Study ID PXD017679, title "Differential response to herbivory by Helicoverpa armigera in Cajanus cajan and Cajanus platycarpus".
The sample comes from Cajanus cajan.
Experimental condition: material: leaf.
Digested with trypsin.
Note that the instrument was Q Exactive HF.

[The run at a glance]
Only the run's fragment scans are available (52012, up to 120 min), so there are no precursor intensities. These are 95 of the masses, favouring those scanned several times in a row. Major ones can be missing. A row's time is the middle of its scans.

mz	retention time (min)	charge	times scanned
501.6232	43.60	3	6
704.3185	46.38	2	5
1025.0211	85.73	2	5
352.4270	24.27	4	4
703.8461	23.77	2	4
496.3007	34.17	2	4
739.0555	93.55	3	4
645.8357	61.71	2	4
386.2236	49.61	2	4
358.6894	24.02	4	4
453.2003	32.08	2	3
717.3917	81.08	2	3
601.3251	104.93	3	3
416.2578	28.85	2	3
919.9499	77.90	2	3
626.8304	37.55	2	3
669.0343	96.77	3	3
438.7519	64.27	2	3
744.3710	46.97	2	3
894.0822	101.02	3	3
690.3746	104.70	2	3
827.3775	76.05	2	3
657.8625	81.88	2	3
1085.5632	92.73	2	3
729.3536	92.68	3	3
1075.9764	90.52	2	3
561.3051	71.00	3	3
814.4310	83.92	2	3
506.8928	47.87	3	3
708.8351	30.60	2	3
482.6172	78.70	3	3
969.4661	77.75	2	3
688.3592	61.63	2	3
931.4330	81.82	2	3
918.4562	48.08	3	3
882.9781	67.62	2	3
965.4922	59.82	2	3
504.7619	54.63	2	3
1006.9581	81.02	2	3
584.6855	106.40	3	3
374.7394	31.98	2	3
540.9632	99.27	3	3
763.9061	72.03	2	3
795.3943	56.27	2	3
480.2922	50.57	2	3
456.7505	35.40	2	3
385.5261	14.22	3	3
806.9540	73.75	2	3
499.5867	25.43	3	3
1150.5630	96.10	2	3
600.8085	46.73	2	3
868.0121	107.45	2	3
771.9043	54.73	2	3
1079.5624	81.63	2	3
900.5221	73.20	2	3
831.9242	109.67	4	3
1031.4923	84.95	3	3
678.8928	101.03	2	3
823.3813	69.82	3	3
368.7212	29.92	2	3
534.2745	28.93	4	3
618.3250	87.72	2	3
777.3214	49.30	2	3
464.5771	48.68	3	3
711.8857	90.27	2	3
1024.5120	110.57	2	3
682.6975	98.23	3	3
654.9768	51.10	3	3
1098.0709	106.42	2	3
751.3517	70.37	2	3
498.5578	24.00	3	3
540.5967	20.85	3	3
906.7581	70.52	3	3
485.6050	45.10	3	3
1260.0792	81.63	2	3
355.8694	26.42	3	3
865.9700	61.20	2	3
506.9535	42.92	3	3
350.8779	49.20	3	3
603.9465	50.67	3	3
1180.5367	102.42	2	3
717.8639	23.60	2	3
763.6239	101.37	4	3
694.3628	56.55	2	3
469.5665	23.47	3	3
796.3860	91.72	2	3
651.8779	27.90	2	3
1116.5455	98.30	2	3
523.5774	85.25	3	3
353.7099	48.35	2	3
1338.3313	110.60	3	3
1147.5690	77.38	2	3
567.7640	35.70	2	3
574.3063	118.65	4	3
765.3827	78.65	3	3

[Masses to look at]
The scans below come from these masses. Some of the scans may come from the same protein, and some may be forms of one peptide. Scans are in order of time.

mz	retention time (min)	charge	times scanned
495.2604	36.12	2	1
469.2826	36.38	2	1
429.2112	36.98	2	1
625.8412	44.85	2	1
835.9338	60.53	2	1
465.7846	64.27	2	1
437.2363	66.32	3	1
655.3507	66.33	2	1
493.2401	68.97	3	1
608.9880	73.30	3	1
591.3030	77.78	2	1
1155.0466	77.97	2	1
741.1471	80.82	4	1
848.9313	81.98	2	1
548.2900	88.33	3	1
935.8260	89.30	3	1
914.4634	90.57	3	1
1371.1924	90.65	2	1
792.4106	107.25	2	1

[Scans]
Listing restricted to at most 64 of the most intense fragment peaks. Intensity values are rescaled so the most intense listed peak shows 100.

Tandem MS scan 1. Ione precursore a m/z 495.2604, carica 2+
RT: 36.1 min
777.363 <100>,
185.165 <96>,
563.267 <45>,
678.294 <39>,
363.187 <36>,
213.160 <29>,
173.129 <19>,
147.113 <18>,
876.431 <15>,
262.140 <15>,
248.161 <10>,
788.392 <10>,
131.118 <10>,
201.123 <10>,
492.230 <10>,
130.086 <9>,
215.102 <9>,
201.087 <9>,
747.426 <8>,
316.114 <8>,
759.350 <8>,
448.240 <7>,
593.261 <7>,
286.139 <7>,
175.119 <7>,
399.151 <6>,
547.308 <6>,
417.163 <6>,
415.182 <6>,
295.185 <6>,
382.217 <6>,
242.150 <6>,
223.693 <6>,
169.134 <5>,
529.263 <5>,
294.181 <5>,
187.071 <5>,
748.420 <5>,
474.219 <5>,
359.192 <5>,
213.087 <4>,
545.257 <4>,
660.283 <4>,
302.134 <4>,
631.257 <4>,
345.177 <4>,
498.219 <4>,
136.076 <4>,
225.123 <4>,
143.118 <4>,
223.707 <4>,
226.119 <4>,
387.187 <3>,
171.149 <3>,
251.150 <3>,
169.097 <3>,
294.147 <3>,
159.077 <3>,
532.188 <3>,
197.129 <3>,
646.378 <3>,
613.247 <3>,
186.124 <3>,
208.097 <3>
Assigned peaks:
  147.113 y1 +K
  262.140 y2 +D
  363.187 y3 +T
  492.230 y4 +E
  563.267 y5 +A
  678.294 y6 +D
  777.363 y7 +V
  876.431 y8 +V
  213.160 b2 +LV
  130.086 y1-NH3
  345.177 y3-H2O
  474.219 y4-H2O
  545.257 y5-H2O
  660.283 y6-H2O
  759.350 y7-H2O
  185.165 a2
  159.077 internal DA-CO
  187.071 internal DA
  201.087 internal AE
  215.102 internal VD
  286.139 internal VDA
  302.134 internal AET
  316.114 internal DAE
  415.182 internal VDAE
  417.163 internal DAET
Best hit: LVVDAETDK
How sure: confident

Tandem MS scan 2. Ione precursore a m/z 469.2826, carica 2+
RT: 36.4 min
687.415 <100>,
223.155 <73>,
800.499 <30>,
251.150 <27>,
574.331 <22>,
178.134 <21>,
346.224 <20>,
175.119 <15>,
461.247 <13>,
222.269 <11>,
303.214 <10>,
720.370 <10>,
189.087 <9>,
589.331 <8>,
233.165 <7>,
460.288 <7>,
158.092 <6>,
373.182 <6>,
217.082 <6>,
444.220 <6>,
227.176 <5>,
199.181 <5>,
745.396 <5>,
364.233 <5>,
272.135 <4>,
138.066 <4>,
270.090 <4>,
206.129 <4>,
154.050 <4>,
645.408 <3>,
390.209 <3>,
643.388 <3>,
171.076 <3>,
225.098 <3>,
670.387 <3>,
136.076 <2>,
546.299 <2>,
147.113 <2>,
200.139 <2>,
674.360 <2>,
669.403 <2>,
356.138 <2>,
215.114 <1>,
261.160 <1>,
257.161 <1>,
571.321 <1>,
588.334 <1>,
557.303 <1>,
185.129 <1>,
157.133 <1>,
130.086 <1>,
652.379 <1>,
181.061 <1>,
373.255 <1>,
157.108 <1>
Assigned peaks:
  175.119 y1 +R
  390.209 y4 +TGG
  461.247 y5 +A
  574.331 y6 +I
  687.415 y7 +L
  800.499 y8 +I
  251.150 b2 +HI
  364.233 b3 +L
  157.108 y1-H2O
  158.092 y1-NH3
  215.114 y2-NH3
  272.135 y3-NH3
  373.182 y4-NH3
  444.220 y5-NH3
  557.303 y6-NH3
  669.403 y7-H2O
  670.387 y7-NH3
  346.224 b3-H2O
  223.155 a2
  157.133 internal IA-CO
  185.129 internal IA
  199.181 internal IL-CO
  227.176 internal IL
Best hit: HILIATGGR
How sure: confident
Probable co-eluting peptide: SEMESVVR (2+, m/z 468.73): b2 217.082, y3 373.255, y4 460.288, y5 589.331, y6 720.370

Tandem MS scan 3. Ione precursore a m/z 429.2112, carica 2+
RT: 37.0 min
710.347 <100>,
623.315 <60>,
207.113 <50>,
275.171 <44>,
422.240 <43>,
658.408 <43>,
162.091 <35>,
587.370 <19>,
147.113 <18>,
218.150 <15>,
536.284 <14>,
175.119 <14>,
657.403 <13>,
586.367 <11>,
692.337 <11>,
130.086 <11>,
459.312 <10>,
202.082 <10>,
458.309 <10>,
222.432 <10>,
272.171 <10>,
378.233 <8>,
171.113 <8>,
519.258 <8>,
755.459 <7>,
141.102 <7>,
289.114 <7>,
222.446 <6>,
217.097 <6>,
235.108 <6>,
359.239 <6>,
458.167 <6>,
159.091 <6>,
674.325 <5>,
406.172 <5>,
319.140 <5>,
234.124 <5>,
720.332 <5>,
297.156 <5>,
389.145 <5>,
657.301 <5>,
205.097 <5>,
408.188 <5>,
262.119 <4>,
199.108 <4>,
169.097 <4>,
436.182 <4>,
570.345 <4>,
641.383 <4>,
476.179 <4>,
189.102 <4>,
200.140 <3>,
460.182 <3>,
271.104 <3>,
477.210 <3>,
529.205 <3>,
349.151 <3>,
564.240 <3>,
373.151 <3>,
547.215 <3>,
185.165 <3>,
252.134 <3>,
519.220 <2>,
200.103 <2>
Assigned peaks:
  147.113 y1 +K
  218.150 y2 +A
  275.171 y3 +G
  422.240 y4 +F
  536.284 y5 +N
  623.315 y6 +S
  710.347 y7 +S
  235.108 b2 +FS
  436.182 b4 +SN
  130.086 y1-NH3
  200.140 y2-H2O
  519.258 y5-NH3
  692.337 y7-H2O
  217.097 b2-H2O
  207.113 a2
  408.188 a4
  202.082 internal SN
  205.097 internal FG
  234.124 internal NF-CO
  262.119 internal NF
  271.104 internal SSN-H2O
  289.114 internal SSN
  319.140 internal NFG
  349.151 internal SNF
  406.172 internal SNFG
Best hit: FSSNFGAK
How sure: confident
Probable co-eluting peptide: TPAQVALR (2+, m/z 428.26): y1 175.119, b2 199.108, y3 359.239, y4 458.309, y5 586.367, y6 657.403

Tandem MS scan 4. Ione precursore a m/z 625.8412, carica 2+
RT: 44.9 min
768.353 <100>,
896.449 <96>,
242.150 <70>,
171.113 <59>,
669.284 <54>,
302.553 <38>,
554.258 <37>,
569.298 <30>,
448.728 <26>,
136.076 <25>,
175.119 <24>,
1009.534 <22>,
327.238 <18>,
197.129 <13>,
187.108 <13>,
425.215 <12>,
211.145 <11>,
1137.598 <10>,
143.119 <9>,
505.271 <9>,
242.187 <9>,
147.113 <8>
Assigned peaks:
  175.119 y1 +R
  425.215 y3 +YS
  554.258 y4 +E
  669.284 y5 +D
  768.353 y6 +V
  896.449 y7 +K
  448.728 y7^2
  1009.534 y8 +I
  505.271 y8^2
  1137.598 y10 +GA
  569.298 y10^2
  171.113 b2 +IG
  242.150 b3 +A
  143.119 a2
  242.187 internal IK
  136.076 Y immonium
Best hit: IGAIKVDEYSR
How sure: confident

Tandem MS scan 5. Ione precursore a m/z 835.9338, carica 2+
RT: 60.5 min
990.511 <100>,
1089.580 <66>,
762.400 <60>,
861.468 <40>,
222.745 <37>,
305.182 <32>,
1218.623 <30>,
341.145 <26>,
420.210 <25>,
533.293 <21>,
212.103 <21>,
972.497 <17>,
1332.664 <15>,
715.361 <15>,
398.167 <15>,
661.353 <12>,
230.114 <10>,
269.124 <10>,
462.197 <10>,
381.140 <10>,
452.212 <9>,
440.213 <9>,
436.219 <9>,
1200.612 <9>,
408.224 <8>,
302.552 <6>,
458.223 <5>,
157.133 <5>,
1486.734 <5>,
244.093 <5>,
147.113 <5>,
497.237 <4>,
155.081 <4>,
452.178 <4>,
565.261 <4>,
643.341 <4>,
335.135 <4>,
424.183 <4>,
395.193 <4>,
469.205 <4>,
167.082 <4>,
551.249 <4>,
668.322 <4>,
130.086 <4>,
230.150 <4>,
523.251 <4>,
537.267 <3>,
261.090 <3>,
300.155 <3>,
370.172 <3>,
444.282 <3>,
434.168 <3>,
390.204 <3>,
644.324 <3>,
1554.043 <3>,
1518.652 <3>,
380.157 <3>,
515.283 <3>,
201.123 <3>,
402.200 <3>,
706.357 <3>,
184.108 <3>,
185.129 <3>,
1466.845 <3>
Assigned peaks:
  147.113 y1 +K
  305.182 y3 +GT
  420.210 y4 +D
  533.293 y5 +L
  661.353 y6 +Q
  762.400 y7 +T
  861.468 y8 +V
  990.511 y9 +E
  1089.580 y10 +V
  1218.623 y11 +E
  1332.664 y12 +N
  715.361 y13^2 +P
  1486.734 y14 +G
  185.129 b2 +IA
  130.086 y1-NH3
  230.150 y2-H2O
  402.200 y4-H2O
  515.283 y5-H2O
  643.341 y6-H2O
  644.324 y6-NH3
  972.497 y9-H2O
  1200.612 y11-H2O
  706.357 y13-H2O^2
  436.219 b5-NH3
  565.261 b6-NH3
  157.133 a2
  155.081 internal GP
  184.108 internal PN-CO
  201.123 internal VT
  212.103 internal PN
  230.114 internal TQ
  244.093 internal NE
  269.124 internal GPN
  341.145 internal PNE
  398.167 internal GPNE
  440.213 internal PNEV
  458.223 internal EVTQ
  668.322 internal PNEVEV
Best hit: IAGPNEVEVTQLDGTK
How sure: confident

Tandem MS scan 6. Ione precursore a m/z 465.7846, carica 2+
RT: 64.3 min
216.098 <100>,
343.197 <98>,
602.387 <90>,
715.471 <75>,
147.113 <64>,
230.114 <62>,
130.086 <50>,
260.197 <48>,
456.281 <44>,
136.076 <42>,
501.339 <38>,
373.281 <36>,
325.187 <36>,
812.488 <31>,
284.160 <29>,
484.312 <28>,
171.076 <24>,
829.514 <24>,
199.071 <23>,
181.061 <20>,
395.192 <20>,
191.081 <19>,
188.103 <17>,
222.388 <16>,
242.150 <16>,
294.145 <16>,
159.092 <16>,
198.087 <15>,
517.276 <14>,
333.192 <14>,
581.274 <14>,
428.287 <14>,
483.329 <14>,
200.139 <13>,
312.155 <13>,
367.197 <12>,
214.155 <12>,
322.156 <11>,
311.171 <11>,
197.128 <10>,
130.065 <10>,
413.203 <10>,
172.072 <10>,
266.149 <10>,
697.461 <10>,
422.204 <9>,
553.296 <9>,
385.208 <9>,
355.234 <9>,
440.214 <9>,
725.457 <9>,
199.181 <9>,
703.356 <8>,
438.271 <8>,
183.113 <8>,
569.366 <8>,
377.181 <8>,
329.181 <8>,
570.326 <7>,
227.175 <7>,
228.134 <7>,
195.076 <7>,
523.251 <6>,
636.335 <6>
Assigned peaks:
  147.113 y1 +K
  260.197 y2 +I
  373.281 y3 +L
  501.339 y4 +Q
  602.387 y5 +T
  715.471 y6 +L
  829.514 y7 +N
  216.098 b2 +TN
  329.181 b3 +L
  130.086 y1-NH3
  483.329 y4-H2O
  484.312 y4-NH3
  697.461 y6-H2O
  812.488 y7-NH3
  198.087 b2-H2O
  199.071 b2-NH3
  311.171 b3-H2O
  312.155 b3-NH3
  413.203 b4-NH3
  188.103 a2
  199.181 internal LI-CO
  200.139 internal NL-CO
  214.155 internal QL-CO
  227.175 internal LI
  228.134 internal NL
  230.114 internal TQ
  242.150 internal QL
  325.187 internal LTQ-H2O
  343.197 internal LTQ
  355.234 internal QLI
  456.281 internal LTQL
Best hit: TNLTQLIK
How sure: confident

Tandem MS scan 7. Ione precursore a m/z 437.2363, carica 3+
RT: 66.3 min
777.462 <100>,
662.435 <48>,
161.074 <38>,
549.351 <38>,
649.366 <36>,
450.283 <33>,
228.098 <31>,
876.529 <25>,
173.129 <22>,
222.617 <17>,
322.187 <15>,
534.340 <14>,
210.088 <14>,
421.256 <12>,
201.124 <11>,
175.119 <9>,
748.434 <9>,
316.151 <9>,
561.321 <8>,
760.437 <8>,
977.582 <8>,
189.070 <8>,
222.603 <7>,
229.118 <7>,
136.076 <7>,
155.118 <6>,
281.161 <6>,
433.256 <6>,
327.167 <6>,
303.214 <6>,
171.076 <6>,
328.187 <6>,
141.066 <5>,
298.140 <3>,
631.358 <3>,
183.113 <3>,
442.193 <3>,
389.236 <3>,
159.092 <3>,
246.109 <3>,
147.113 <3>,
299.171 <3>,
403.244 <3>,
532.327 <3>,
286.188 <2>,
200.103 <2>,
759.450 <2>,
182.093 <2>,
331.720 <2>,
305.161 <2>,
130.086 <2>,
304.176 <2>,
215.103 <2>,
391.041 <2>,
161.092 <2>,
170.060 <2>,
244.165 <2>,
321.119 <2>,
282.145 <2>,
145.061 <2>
Assigned peaks:
  147.113 y1 +K
  303.214 y2 +R
  450.283 y3 +F
  549.351 y4 +V
  662.435 y5 +L
  331.720 y5^2
  777.462 y6 +D
  389.236 y6^2
  876.529 y7 +V
  977.582 y8 +T
  561.321 y10^2 +GS
  189.070 b2 +GM
  130.086 y1-NH3
  286.188 y2-NH3
  433.256 y3-NH3
  532.327 y4-NH3
  759.450 y6-H2O
  760.437 y6-NH3
  161.074 a2
  145.061 internal GS
  173.129 internal TV-CO
  183.113 internal TV-H2O
  201.124 internal TV
  215.103 internal VD
  228.098 internal GST-H2O
  229.118 internal DL
  246.109 internal GST
  298.140 internal TVD-H2O
  304.176 internal FR
  316.151 internal TVD
  328.187 internal VDL
  403.244 internal VFR
Best hit: GMGSTVDLVFRK
How sure: confident

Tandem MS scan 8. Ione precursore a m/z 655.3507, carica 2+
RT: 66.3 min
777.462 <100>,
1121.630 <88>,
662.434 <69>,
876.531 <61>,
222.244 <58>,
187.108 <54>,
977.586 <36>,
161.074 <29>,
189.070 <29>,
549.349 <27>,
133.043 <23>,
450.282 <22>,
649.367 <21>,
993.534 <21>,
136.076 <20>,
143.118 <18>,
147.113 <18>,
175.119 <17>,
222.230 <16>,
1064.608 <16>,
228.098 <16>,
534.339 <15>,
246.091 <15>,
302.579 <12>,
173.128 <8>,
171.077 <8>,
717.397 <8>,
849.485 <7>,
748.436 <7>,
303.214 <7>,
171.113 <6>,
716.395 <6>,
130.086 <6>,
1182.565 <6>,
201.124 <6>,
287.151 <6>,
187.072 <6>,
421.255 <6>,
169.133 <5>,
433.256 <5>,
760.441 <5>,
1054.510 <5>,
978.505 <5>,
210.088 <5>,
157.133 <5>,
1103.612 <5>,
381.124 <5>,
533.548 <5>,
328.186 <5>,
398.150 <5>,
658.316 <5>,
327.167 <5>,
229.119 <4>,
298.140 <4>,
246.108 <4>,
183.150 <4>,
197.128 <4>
The same neutral mass as scan 7, in a different charge state and at about the same time. Recurring here: that scan's y1, y2, y3, y4, y5, y6, y7 and y8.
Assigned peaks:
  147.113 y1 +K
  303.214 y2 +R
  450.282 y3 +F
  549.349 y4 +V
  662.434 y5 +L
  777.462 y6 +D
  876.531 y7 +V
  977.586 y8 +T
  1064.608 y9 +S
  1121.630 y10 +G
  189.070 b2 +GM
  246.091 b3 +G
  130.086 y1-NH3
  433.256 y3-NH3
  760.441 y6-NH3
  1103.612 y10-H2O
  161.074 a2
  173.128 internal TV-CO
  201.124 internal TV
  228.098 internal GST-H2O
  229.119 internal DL
  246.108 internal GST
  328.186 internal VDL
Best hit: GMGSTVDLVFRK
How sure: confident

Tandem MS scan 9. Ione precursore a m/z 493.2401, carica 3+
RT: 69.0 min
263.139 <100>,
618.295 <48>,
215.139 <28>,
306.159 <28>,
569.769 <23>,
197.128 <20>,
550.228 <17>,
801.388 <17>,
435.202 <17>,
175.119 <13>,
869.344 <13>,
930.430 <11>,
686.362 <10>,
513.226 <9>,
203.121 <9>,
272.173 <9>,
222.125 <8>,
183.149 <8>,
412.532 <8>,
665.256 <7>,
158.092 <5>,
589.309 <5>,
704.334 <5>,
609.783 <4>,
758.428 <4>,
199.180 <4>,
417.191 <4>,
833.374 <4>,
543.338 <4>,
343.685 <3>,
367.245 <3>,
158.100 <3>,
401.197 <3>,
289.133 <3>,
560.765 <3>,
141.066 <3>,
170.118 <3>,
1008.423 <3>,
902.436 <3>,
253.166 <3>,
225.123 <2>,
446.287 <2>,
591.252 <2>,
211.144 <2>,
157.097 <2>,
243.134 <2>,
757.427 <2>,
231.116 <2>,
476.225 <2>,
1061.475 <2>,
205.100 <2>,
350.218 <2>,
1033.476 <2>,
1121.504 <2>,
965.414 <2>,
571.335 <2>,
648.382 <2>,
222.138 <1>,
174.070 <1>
Assigned peaks:
  175.119 y1 +R
  306.159 y2 +M
  435.202 y3 +E
  550.228 y4 +D
  665.256 y5 +D
  869.344 y7 +GF
  513.226 y8^2 +R
  569.769 y9^2 +L
  618.295 y10^2 +P
  412.532 y10^3
  243.134 b2 +EL
  158.092 y1-NH3
  289.133 y2-NH3
  417.191 y3-H2O
  1008.423 y8-NH3
  1121.504 y9-NH3
  560.765 y9-H2O^2
  609.783 y10-NH3^2
  225.123 b2-H2O
  648.382 b6-H2O
  215.139 a2
  183.149 internal LP-CO
  211.144 internal LP
  367.245 internal PLR
  476.225 internal RGFD
  571.335 internal PLRGF
  686.362 internal PLRGFD
Best hit: ELPLRGFDDEMR
How sure: confident

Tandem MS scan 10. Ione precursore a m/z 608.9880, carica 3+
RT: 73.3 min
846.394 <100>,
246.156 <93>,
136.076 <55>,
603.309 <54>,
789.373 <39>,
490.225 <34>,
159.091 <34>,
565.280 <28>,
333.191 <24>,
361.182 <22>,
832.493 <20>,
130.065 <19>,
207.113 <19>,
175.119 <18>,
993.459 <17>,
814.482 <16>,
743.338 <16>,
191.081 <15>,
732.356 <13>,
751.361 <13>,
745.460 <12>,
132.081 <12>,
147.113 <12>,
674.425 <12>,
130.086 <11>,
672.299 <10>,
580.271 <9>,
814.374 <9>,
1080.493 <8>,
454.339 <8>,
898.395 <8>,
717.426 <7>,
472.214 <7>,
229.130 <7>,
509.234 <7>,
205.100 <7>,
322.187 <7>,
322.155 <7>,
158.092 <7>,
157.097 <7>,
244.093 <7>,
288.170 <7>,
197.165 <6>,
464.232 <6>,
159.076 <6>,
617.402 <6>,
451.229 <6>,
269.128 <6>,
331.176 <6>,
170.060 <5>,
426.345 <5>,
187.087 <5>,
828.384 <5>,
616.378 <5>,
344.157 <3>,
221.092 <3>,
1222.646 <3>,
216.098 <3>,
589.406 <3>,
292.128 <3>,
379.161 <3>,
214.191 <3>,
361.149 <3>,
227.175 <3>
Assigned peaks: no assignments
Best hit: no peptide assigned

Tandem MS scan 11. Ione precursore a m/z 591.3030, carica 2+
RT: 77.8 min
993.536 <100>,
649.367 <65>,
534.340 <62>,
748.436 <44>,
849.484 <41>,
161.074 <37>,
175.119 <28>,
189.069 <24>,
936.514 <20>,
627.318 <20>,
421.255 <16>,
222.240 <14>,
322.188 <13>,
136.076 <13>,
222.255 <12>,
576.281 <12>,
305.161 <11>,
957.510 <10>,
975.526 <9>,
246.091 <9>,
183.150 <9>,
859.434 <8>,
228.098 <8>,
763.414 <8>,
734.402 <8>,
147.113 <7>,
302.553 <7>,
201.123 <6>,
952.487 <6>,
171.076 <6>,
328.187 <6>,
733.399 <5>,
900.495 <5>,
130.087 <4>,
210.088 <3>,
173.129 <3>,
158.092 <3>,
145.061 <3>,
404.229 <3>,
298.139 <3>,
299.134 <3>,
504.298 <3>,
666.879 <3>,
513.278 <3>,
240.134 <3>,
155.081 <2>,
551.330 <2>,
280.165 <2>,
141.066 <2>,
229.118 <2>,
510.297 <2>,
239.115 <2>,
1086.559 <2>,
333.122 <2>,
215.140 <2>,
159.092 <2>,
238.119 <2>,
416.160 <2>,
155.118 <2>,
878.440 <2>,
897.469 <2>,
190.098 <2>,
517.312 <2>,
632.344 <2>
Against scan 8, this peptide measures about 128.10 Da lighter. Recurring here: that scan's b2 and b3. Shifted by that mass: that scan's y2 to 175.119 (y1 here), y3 to 322.188 (y2 here), y4 to 421.255 (y3 here), y5 to 534.340 (y4 here), y6 to 649.367 (y5 here).
Assigned peaks:
  175.119 y1 +R
  322.188 y2 +F
  421.255 y3 +V
  534.340 y4 +L
  649.367 y5 +D
  748.436 y6 +V
  849.484 y7 +T
  936.514 y8 +S
  993.536 y9 +G
  189.069 b2 +GM
  246.091 b3 +G
  333.122 b4 +S
  158.092 y1-NH3
  305.161 y2-NH3
  404.229 y3-NH3
  517.312 y4-NH3
  632.344 y5-NH3
  975.526 y9-H2O
  416.160 b5-H2O
  161.074 a2
  145.061 internal GS
  173.129 internal TV-CO
  201.123 internal TV
  229.118 internal DL
  328.187 internal VDL
Best hit: GMGSTVDLVFR
How sure: confident

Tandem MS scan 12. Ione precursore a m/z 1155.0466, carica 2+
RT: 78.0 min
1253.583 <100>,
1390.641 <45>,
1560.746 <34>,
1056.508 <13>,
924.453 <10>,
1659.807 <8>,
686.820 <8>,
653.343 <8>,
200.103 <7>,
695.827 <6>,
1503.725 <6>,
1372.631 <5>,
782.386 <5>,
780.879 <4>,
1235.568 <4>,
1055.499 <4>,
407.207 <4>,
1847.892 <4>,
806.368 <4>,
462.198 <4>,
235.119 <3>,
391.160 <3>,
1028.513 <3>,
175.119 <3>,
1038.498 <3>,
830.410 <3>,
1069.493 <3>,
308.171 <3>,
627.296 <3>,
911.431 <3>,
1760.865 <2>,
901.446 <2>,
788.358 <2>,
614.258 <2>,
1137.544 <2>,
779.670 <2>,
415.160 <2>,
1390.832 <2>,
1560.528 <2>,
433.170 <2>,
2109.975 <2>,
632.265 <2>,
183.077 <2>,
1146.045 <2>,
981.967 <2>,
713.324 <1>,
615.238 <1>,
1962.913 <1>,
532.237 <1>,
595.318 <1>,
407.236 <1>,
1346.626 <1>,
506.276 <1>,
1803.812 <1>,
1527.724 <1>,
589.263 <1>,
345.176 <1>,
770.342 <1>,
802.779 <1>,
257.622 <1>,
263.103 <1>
Assigned peaks:
  175.119 y1 +R
  407.207 y3 +TM
  506.276 y4 +V
  653.343 y5 +F
  782.386 y6 +E
  911.431 y7 +E
  1069.493 y9 +SA
  1253.583 y11 +PS
  627.296 y11^2
  1390.641 y12 +H
  695.827 y12^2
  1503.725 y13 +I
  1560.746 y14 +G
  780.879 y14^2
  1659.807 y15 +V
  830.410 y15^2
  1760.865 y16 +T
  1847.892 y17 +S
  924.453 y17^2
  1962.913 y18 +D
  981.967 y18^2
  2109.975 y19 +F
  1055.499 y19^2
  200.103 b2 +AQ
  462.198 b4 +FD
  806.368 b8
  1056.508 b10 +IH
  1527.724 b15
  1803.812 b17 +EF
  1235.568 y11-H2O
  1372.631 y12-H2O
  686.820 y12-H2O^2
  183.077 b2-NH3
  632.265 b6-H2O
  788.358 b8-H2O
  901.446 b9-H2O
  1038.498 b10-H2O
  1028.513 a10
  1146.045 p-H2O^2
  235.119 internal HP
  263.103 internal FD
  308.171 internal GIH
  345.176 internal STVG
  391.160 internal QFD
Best hit: AQFDSTVGIHPSSAEEFVTMR
How sure: confident

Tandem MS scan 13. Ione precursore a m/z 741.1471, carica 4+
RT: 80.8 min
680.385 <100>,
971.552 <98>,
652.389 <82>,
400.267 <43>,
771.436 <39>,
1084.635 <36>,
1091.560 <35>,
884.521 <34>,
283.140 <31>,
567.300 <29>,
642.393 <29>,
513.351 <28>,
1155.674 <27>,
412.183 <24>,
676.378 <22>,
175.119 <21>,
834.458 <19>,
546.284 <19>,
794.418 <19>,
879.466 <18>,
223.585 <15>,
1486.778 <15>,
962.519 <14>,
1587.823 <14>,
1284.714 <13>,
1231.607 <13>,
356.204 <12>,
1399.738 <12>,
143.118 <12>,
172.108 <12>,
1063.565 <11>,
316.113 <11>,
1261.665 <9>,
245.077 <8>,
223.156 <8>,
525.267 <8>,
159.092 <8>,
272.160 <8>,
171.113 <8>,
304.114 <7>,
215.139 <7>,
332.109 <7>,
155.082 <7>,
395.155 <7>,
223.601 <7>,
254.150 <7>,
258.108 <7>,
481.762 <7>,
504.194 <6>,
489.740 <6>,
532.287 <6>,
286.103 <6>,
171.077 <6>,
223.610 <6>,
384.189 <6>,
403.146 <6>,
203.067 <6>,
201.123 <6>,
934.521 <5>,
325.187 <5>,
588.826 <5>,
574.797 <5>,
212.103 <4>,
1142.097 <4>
Assigned peaks:
  175.119 y1 +R
  400.267 y3 +PK
  513.351 y4 +L
  642.393 y5 +E
  771.436 y6 +E
  884.521 y7 +L
  971.552 y8 +S
  1084.635 y9 +L
  1155.674 y10 +A
  1284.714 y11 +E
  1399.738 y12 +D
  1486.778 y13 +S
  1587.823 y14 +T
  794.418 y14^2
  879.466 y16^2 +GI
  356.204 b3 +AQR
  567.300 b5 +PN
  680.385 b6 +I
  834.458 b8 +PG
  962.519 b9 +Q
  481.762 b9^2
  1091.560 b10 +E
  546.284 b10^2
  1261.665 b12 +LG
  172.108 a2
  652.389 a6
  934.521 a9
  1063.565 a10
  143.118 internal LG-CO
  155.082 internal PG
  171.113 internal LG
  201.123 internal LS
  203.067 internal SD
  212.103 internal PN
  215.139 internal IT
  245.077 internal DE
  254.150 internal GIT-H2O
  258.108 internal QE
  272.160 internal GIT
  283.140 internal PGQ
  286.103 internal TSD-H2O
  304.114 internal TSD
  316.113 internal DEA
  325.187 internal PNI
  332.109 internal SDE
  403.146 internal SDEA
  412.183 internal PGQE
  525.267 internal PGQEL
Best hit: AQRPNIPGQELGITSDEALSLEELPKR
How sure: confident

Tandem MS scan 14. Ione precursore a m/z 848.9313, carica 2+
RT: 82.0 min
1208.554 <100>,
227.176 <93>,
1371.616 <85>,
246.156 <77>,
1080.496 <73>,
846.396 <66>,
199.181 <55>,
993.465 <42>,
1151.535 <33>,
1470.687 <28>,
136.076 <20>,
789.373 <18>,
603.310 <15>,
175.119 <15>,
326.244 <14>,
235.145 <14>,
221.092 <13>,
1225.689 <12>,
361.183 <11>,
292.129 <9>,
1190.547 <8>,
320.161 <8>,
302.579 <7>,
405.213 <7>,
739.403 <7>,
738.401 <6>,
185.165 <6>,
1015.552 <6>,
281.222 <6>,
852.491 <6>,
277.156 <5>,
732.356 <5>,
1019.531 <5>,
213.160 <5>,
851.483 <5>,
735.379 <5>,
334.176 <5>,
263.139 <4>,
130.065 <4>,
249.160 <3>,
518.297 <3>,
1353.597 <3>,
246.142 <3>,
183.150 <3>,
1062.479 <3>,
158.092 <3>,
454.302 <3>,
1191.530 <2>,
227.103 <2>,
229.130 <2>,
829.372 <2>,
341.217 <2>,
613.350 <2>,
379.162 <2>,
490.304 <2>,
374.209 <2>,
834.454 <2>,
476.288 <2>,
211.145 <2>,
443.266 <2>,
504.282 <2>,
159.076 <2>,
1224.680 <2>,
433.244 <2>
Assigned peaks: no assignments
Best hit: not identified

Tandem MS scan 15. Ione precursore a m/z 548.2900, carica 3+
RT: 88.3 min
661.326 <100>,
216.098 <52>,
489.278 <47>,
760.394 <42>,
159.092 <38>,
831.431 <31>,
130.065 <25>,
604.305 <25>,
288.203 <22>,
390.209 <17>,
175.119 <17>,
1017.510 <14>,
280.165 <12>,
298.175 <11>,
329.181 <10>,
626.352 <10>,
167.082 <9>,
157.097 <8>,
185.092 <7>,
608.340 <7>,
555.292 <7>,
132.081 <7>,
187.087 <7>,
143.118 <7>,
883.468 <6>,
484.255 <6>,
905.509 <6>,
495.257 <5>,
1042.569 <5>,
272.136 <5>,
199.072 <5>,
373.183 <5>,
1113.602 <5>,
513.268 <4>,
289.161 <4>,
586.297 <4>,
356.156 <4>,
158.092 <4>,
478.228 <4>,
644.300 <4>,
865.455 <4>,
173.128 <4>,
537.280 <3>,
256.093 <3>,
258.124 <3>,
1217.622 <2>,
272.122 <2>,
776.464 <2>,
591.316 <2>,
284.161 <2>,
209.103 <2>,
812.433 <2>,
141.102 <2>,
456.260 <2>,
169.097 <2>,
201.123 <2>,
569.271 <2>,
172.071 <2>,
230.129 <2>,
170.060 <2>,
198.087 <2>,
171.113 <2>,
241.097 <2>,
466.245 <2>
Assigned peaks:
  175.119 y1 +R
  289.161 y2 +N
  390.209 y3 +T
  489.278 y4 +V
  604.305 y5 +D
  661.326 y6 +G
  760.394 y7 +V
  831.431 y8 +A
  1017.510 y9 +W
  1217.622 y11 +SI
  216.098 b2 +TN
  329.181 b3 +I
  513.268 b5 +PS
  626.352 b6 +I
  812.433 b7 +W
  883.468 b8 +A
  158.092 y1-NH3
  272.136 y2-NH3
  373.183 y3-NH3
  586.297 y5-H2O
  644.300 y6-NH3
  198.087 b2-H2O
  199.072 b2-NH3
  495.257 b5-H2O
  608.340 b6-H2O
  865.455 b8-H2O
  143.118 internal AV-CO
  157.097 internal VG
  167.082 internal PS-H2O
  171.113 internal AV
  173.128 internal SI-CO
  185.092 internal PS
  201.123 internal SI
  230.129 internal WA-CO
  258.124 internal WA
  272.122 internal VGD
  280.165 internal IPS-H2O
  298.175 internal IPS
  484.255 internal PSIW
  555.292 internal PSIWA
  159.092 W immonium
Best hit: TNIPSIWAVGDVTNR
How sure: confident

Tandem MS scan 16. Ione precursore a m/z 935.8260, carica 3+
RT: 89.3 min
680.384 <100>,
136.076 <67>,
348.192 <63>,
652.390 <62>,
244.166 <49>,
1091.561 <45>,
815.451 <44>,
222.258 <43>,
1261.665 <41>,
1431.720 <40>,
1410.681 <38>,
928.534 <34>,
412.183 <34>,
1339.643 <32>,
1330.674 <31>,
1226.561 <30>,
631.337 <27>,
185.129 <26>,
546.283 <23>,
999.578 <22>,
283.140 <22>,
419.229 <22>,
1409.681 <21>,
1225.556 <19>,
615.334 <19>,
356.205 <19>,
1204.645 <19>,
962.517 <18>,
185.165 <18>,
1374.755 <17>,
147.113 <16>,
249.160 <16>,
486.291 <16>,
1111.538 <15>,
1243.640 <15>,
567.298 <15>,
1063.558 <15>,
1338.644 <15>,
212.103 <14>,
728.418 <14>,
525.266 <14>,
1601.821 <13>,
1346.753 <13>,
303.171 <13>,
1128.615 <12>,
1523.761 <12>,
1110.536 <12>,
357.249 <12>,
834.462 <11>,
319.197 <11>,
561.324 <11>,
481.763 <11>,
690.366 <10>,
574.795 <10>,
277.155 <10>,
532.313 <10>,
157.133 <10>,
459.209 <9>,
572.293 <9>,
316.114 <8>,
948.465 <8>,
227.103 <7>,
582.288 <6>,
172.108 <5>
Against scan 13, the neutral mass is about 156.10 Da lighter. Recurring here: that scan's b5, b6, b8, b9, b9^2, b10, b10^2 and b12. Moved by the same mass: that scan's y3 to 244.166 (y2 here), y4 to 357.249 (y3 here), y5 to 486.291 (y4 here), y6 to 615.334 (y5 here), y7 to 728.418 (y6 here).
Assigned peaks:
  147.113 y1 +K
  244.166 y2 +P
  357.249 y3 +L
  486.291 y4 +E
  615.334 y5 +E
  728.418 y6 +L
  815.451 y7 +S
  928.534 y8 +L
  999.578 y9 +A
  1128.615 y10 +E
  1243.640 y11 +D
  1330.674 y12 +S
  1431.720 y13 +T
  1601.821 y15 +GI
  356.205 b3 +AQR
  567.298 b5 +PN
  680.384 b6 +I
  834.462 b8 +PG
  962.517 b9 +Q
  481.763 b9^2
  1091.561 b10 +E
  546.283 b10^2
  1204.645 b11 +L
  1261.665 b12 +G
  631.337 b12^2
  1374.755 b13 +I
  172.108 a2
  652.390 a6
  1063.558 a10
  1346.753 a13
  157.133 internal AL-CO
  185.129 internal AL
  212.103 internal PN
  283.140 internal PGQ
  316.114 internal DEA
  412.183 internal PGQE
  459.209 internal SLEE
  525.266 internal PGQEL
  582.288 internal PGQELG
Best hit: AQRPNIPGQELGITSDEALSLEELPK
How sure: confident

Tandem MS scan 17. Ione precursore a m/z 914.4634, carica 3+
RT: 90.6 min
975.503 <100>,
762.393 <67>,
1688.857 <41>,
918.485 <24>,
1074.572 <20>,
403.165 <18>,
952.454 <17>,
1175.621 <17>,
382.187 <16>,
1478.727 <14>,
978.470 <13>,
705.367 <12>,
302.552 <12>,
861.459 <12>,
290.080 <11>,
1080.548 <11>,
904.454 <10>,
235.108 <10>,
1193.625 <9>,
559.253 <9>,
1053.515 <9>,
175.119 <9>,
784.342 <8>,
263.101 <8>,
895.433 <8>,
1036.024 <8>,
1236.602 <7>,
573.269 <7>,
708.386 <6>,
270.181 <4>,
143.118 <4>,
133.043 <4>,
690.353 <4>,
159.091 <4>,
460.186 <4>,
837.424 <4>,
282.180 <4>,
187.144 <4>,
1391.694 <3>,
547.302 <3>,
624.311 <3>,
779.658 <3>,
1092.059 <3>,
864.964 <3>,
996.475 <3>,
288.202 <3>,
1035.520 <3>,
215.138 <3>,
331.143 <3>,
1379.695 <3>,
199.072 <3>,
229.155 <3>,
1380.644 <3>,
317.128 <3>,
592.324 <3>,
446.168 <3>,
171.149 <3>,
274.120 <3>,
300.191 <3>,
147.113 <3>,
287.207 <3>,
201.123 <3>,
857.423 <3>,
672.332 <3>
Assigned peaks:
  175.119 y1 +R
  288.202 y2 +I
  547.302 y4 +C[+57.0215]V
  705.367 y6 +GT
  762.393 y7 +G
  861.459 y8 +V
  918.485 y9 +G
  975.503 y10 +G
  1074.572 y11 +V
  1175.621 y12 +T
  1391.694 y14 +SE
  1478.727 y15 +S
  1688.857 y17 +PI
  1035.520 y20^2 +PFH
  1092.059 y21^2 +L
  1236.602 y23^2 +C[+57.0215]E
  270.181 b3 +VGI
  559.253 b5 +C[+57.0215]E
  672.332 b6 +L
  1053.515 b9 +PFH
  904.454 y18-H2O^2
  201.123 internal IS
  274.120 internal IC[+57.0215]
  290.080 internal C[+57.0215]E
  331.143 internal GIC[+57.0215]
  382.187 internal PFH
  403.165 internal IC[+57.0215]E
  460.186 internal GIC[+57.0215]E
  592.324 internal PFHPI
  133.043 C(cam) immonium
  1036.024 y20^2 iso1
Best hit: VGIC[+57.0215]ELPFHPISSETVGGVGGTC[+57.0215]VIR
How sure: confident

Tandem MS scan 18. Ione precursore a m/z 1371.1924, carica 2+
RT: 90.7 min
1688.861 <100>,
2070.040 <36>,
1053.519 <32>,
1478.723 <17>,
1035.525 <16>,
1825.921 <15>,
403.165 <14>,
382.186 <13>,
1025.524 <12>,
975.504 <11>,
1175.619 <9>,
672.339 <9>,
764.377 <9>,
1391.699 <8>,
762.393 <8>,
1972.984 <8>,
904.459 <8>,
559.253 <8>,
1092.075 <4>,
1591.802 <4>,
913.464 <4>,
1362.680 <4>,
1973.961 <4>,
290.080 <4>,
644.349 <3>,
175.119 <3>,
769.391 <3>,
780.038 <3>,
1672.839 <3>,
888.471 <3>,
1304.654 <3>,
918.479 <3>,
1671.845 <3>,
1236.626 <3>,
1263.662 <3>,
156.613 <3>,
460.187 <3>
The same neutral mass as scan 17, in a different charge state and at about the same time. Recurring here: scan 17's y9, y10, y12, y14, y15, y17, y20^2 and y21^2.
Assigned peaks:
  175.119 y1 +R
  762.393 y7
  918.479 y9 +GV
  975.504 y10 +G
  1175.619 y12 +TV
  1304.654 y13 +E
  1391.699 y14 +S
  1478.723 y15 +S
  1591.802 y16 +I
  1688.861 y17 +P
  1825.921 y18 +H
  913.464 y18^2
  1972.984 y19 +F
  2070.040 y20 +P
  1035.525 y20^2
  1092.075 y21^2 +L
  559.253 b5
  672.339 b6 +L
  769.391 b7 +P
  1053.519 b9 +FH
  1263.662 b11 +PI
  1671.845 y17-NH3
  904.459 y18-H2O^2
  1025.524 a9
  1362.680 p-NH3^2
  290.080 internal C[+57.0215]E
  382.186 internal PFH
  403.165 internal IC[+57.0215]E
  460.187 internal GIC[+57.0215]E
  1672.839 y17-NH3 iso1
Best hit: VGIC[+57.0215]ELPFHPISSETVGGVGGTC[+57.0215]VIR
How sure: confident

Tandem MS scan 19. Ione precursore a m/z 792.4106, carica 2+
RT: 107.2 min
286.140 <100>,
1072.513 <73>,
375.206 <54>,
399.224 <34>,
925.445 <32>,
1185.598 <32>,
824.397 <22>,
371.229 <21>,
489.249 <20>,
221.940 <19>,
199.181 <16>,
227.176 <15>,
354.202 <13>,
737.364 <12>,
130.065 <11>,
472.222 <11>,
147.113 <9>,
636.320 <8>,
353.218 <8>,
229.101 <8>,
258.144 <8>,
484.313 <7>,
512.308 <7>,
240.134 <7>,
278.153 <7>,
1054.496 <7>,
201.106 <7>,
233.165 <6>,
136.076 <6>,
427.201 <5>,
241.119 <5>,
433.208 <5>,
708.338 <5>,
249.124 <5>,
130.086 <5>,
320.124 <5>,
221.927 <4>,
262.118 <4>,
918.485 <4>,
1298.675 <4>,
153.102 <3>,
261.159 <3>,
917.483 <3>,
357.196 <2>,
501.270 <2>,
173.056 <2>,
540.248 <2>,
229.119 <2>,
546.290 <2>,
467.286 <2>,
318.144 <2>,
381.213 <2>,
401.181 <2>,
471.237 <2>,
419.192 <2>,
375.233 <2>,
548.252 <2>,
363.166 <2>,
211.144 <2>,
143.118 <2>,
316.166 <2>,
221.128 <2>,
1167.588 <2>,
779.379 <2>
Assigned peaks:
  147.113 y1 +K
  278.153 y2 +M
  375.206 y3 +P
  489.249 y4 +N
  636.320 y5 +F
  737.364 y6 +T
  824.397 y7 +S
  925.445 y8 +T
  1072.513 y9 +F
  1185.598 y10 +I
  1298.675 y11 +L
  173.056 b2 +GD
  286.140 b3 +L
  399.224 b4 +L
  512.308 b5 +I
  130.086 y1-NH3
  357.196 y3-H2O
  471.237 y4-H2O
  472.222 y4-NH3
  1054.496 y9-H2O
  1167.588 y10-H2O
  381.213 b4-H2O
  258.144 a3
  371.229 a4
  484.313 a5
  199.181 internal LL-CO
  201.106 internal PM-CO
  221.128 internal FT-CO
  227.176 internal LL
  229.101 internal PM
  229.119 internal DL
  233.165 internal IF-CO
  249.124 internal FT
  261.159 internal IF
  262.118 internal FN
  363.166 internal TFN
Best hit: GDLLIFTSTFNPMK
How sure: confident

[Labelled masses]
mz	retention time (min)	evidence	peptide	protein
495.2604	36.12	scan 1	LVVDAETDK	Glutathione reductase (A0A151S7T2)
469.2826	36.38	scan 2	HILIATGGR	Glutathione reductase (A0A151S7T2)
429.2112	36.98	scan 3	FSSNFGAK	Glutathione reductase (A0A151S7T2)
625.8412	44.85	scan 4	IGAIKVDEYSR	Glutathione reductase (A0A151S7T2)
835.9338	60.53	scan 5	IAGPNEVEVTQLDGTK	Glutathione reductase (A0A151S7T2)
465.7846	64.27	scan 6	TNLTQLIK	Glutathione reductase (A0A151S7T2)
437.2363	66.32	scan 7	GMGSTVDLVFRK	Glutathione reductase (A0A151S7T2)
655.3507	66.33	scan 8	GMGSTVDLVFRK	Glutathione reductase (A0A151S7T2)
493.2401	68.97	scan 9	ELPLRGFDDEMR	Glutathione reductase (A0A151S7T2)
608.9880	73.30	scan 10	unlabelled	-
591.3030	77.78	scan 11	GMGSTVDLVFR	Glutathione reductase (A0A151S7T2)
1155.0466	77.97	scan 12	AQFDSTVGIHPSSAEEFVTMR	Glutathione reductase (A0A151S7T2)
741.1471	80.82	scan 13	AQRPNIPGQELGITSDEALSLEELPKR	Glutathione reductase (A0A151S7T2)
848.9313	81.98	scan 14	unlabelled	-
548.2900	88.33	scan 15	TNIPSIWAVGDVTNR	Glutathione reductase (A0A151S7T2)
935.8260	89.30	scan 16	AQRPNIPGQELGITSDEALSLEELPK	Glutathione reductase (A0A151S7T2)
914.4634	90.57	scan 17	VGIC[+57.0215]ELPFHPISSETVGGVGGTC[+57.0215]VIR	Glutathione reductase (A0A151S7T2)
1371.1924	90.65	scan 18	VGIC[+57.0215]ELPFHPISSETVGGVGGTC[+57.0215]VIR	Glutathione reductase (A0A151S7T2)
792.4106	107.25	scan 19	GDLLIFTSTFNPMK	Glutathione reductase (A0A151S7T2)

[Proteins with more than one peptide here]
- Scans 1, 2, 3, 4, 5, 6, 7, 8, 9, 11, 12, 13, 15, 16, 17, 18 and 19: 15 peptides of Glutathione reductase (KK1_027338, A0A151S7T2). These scans cover residues 42-75, 147-162, 169-204, 223-246, 264-271, 316-341, 398-411, 425-433 and 462-482 of its 498 residues.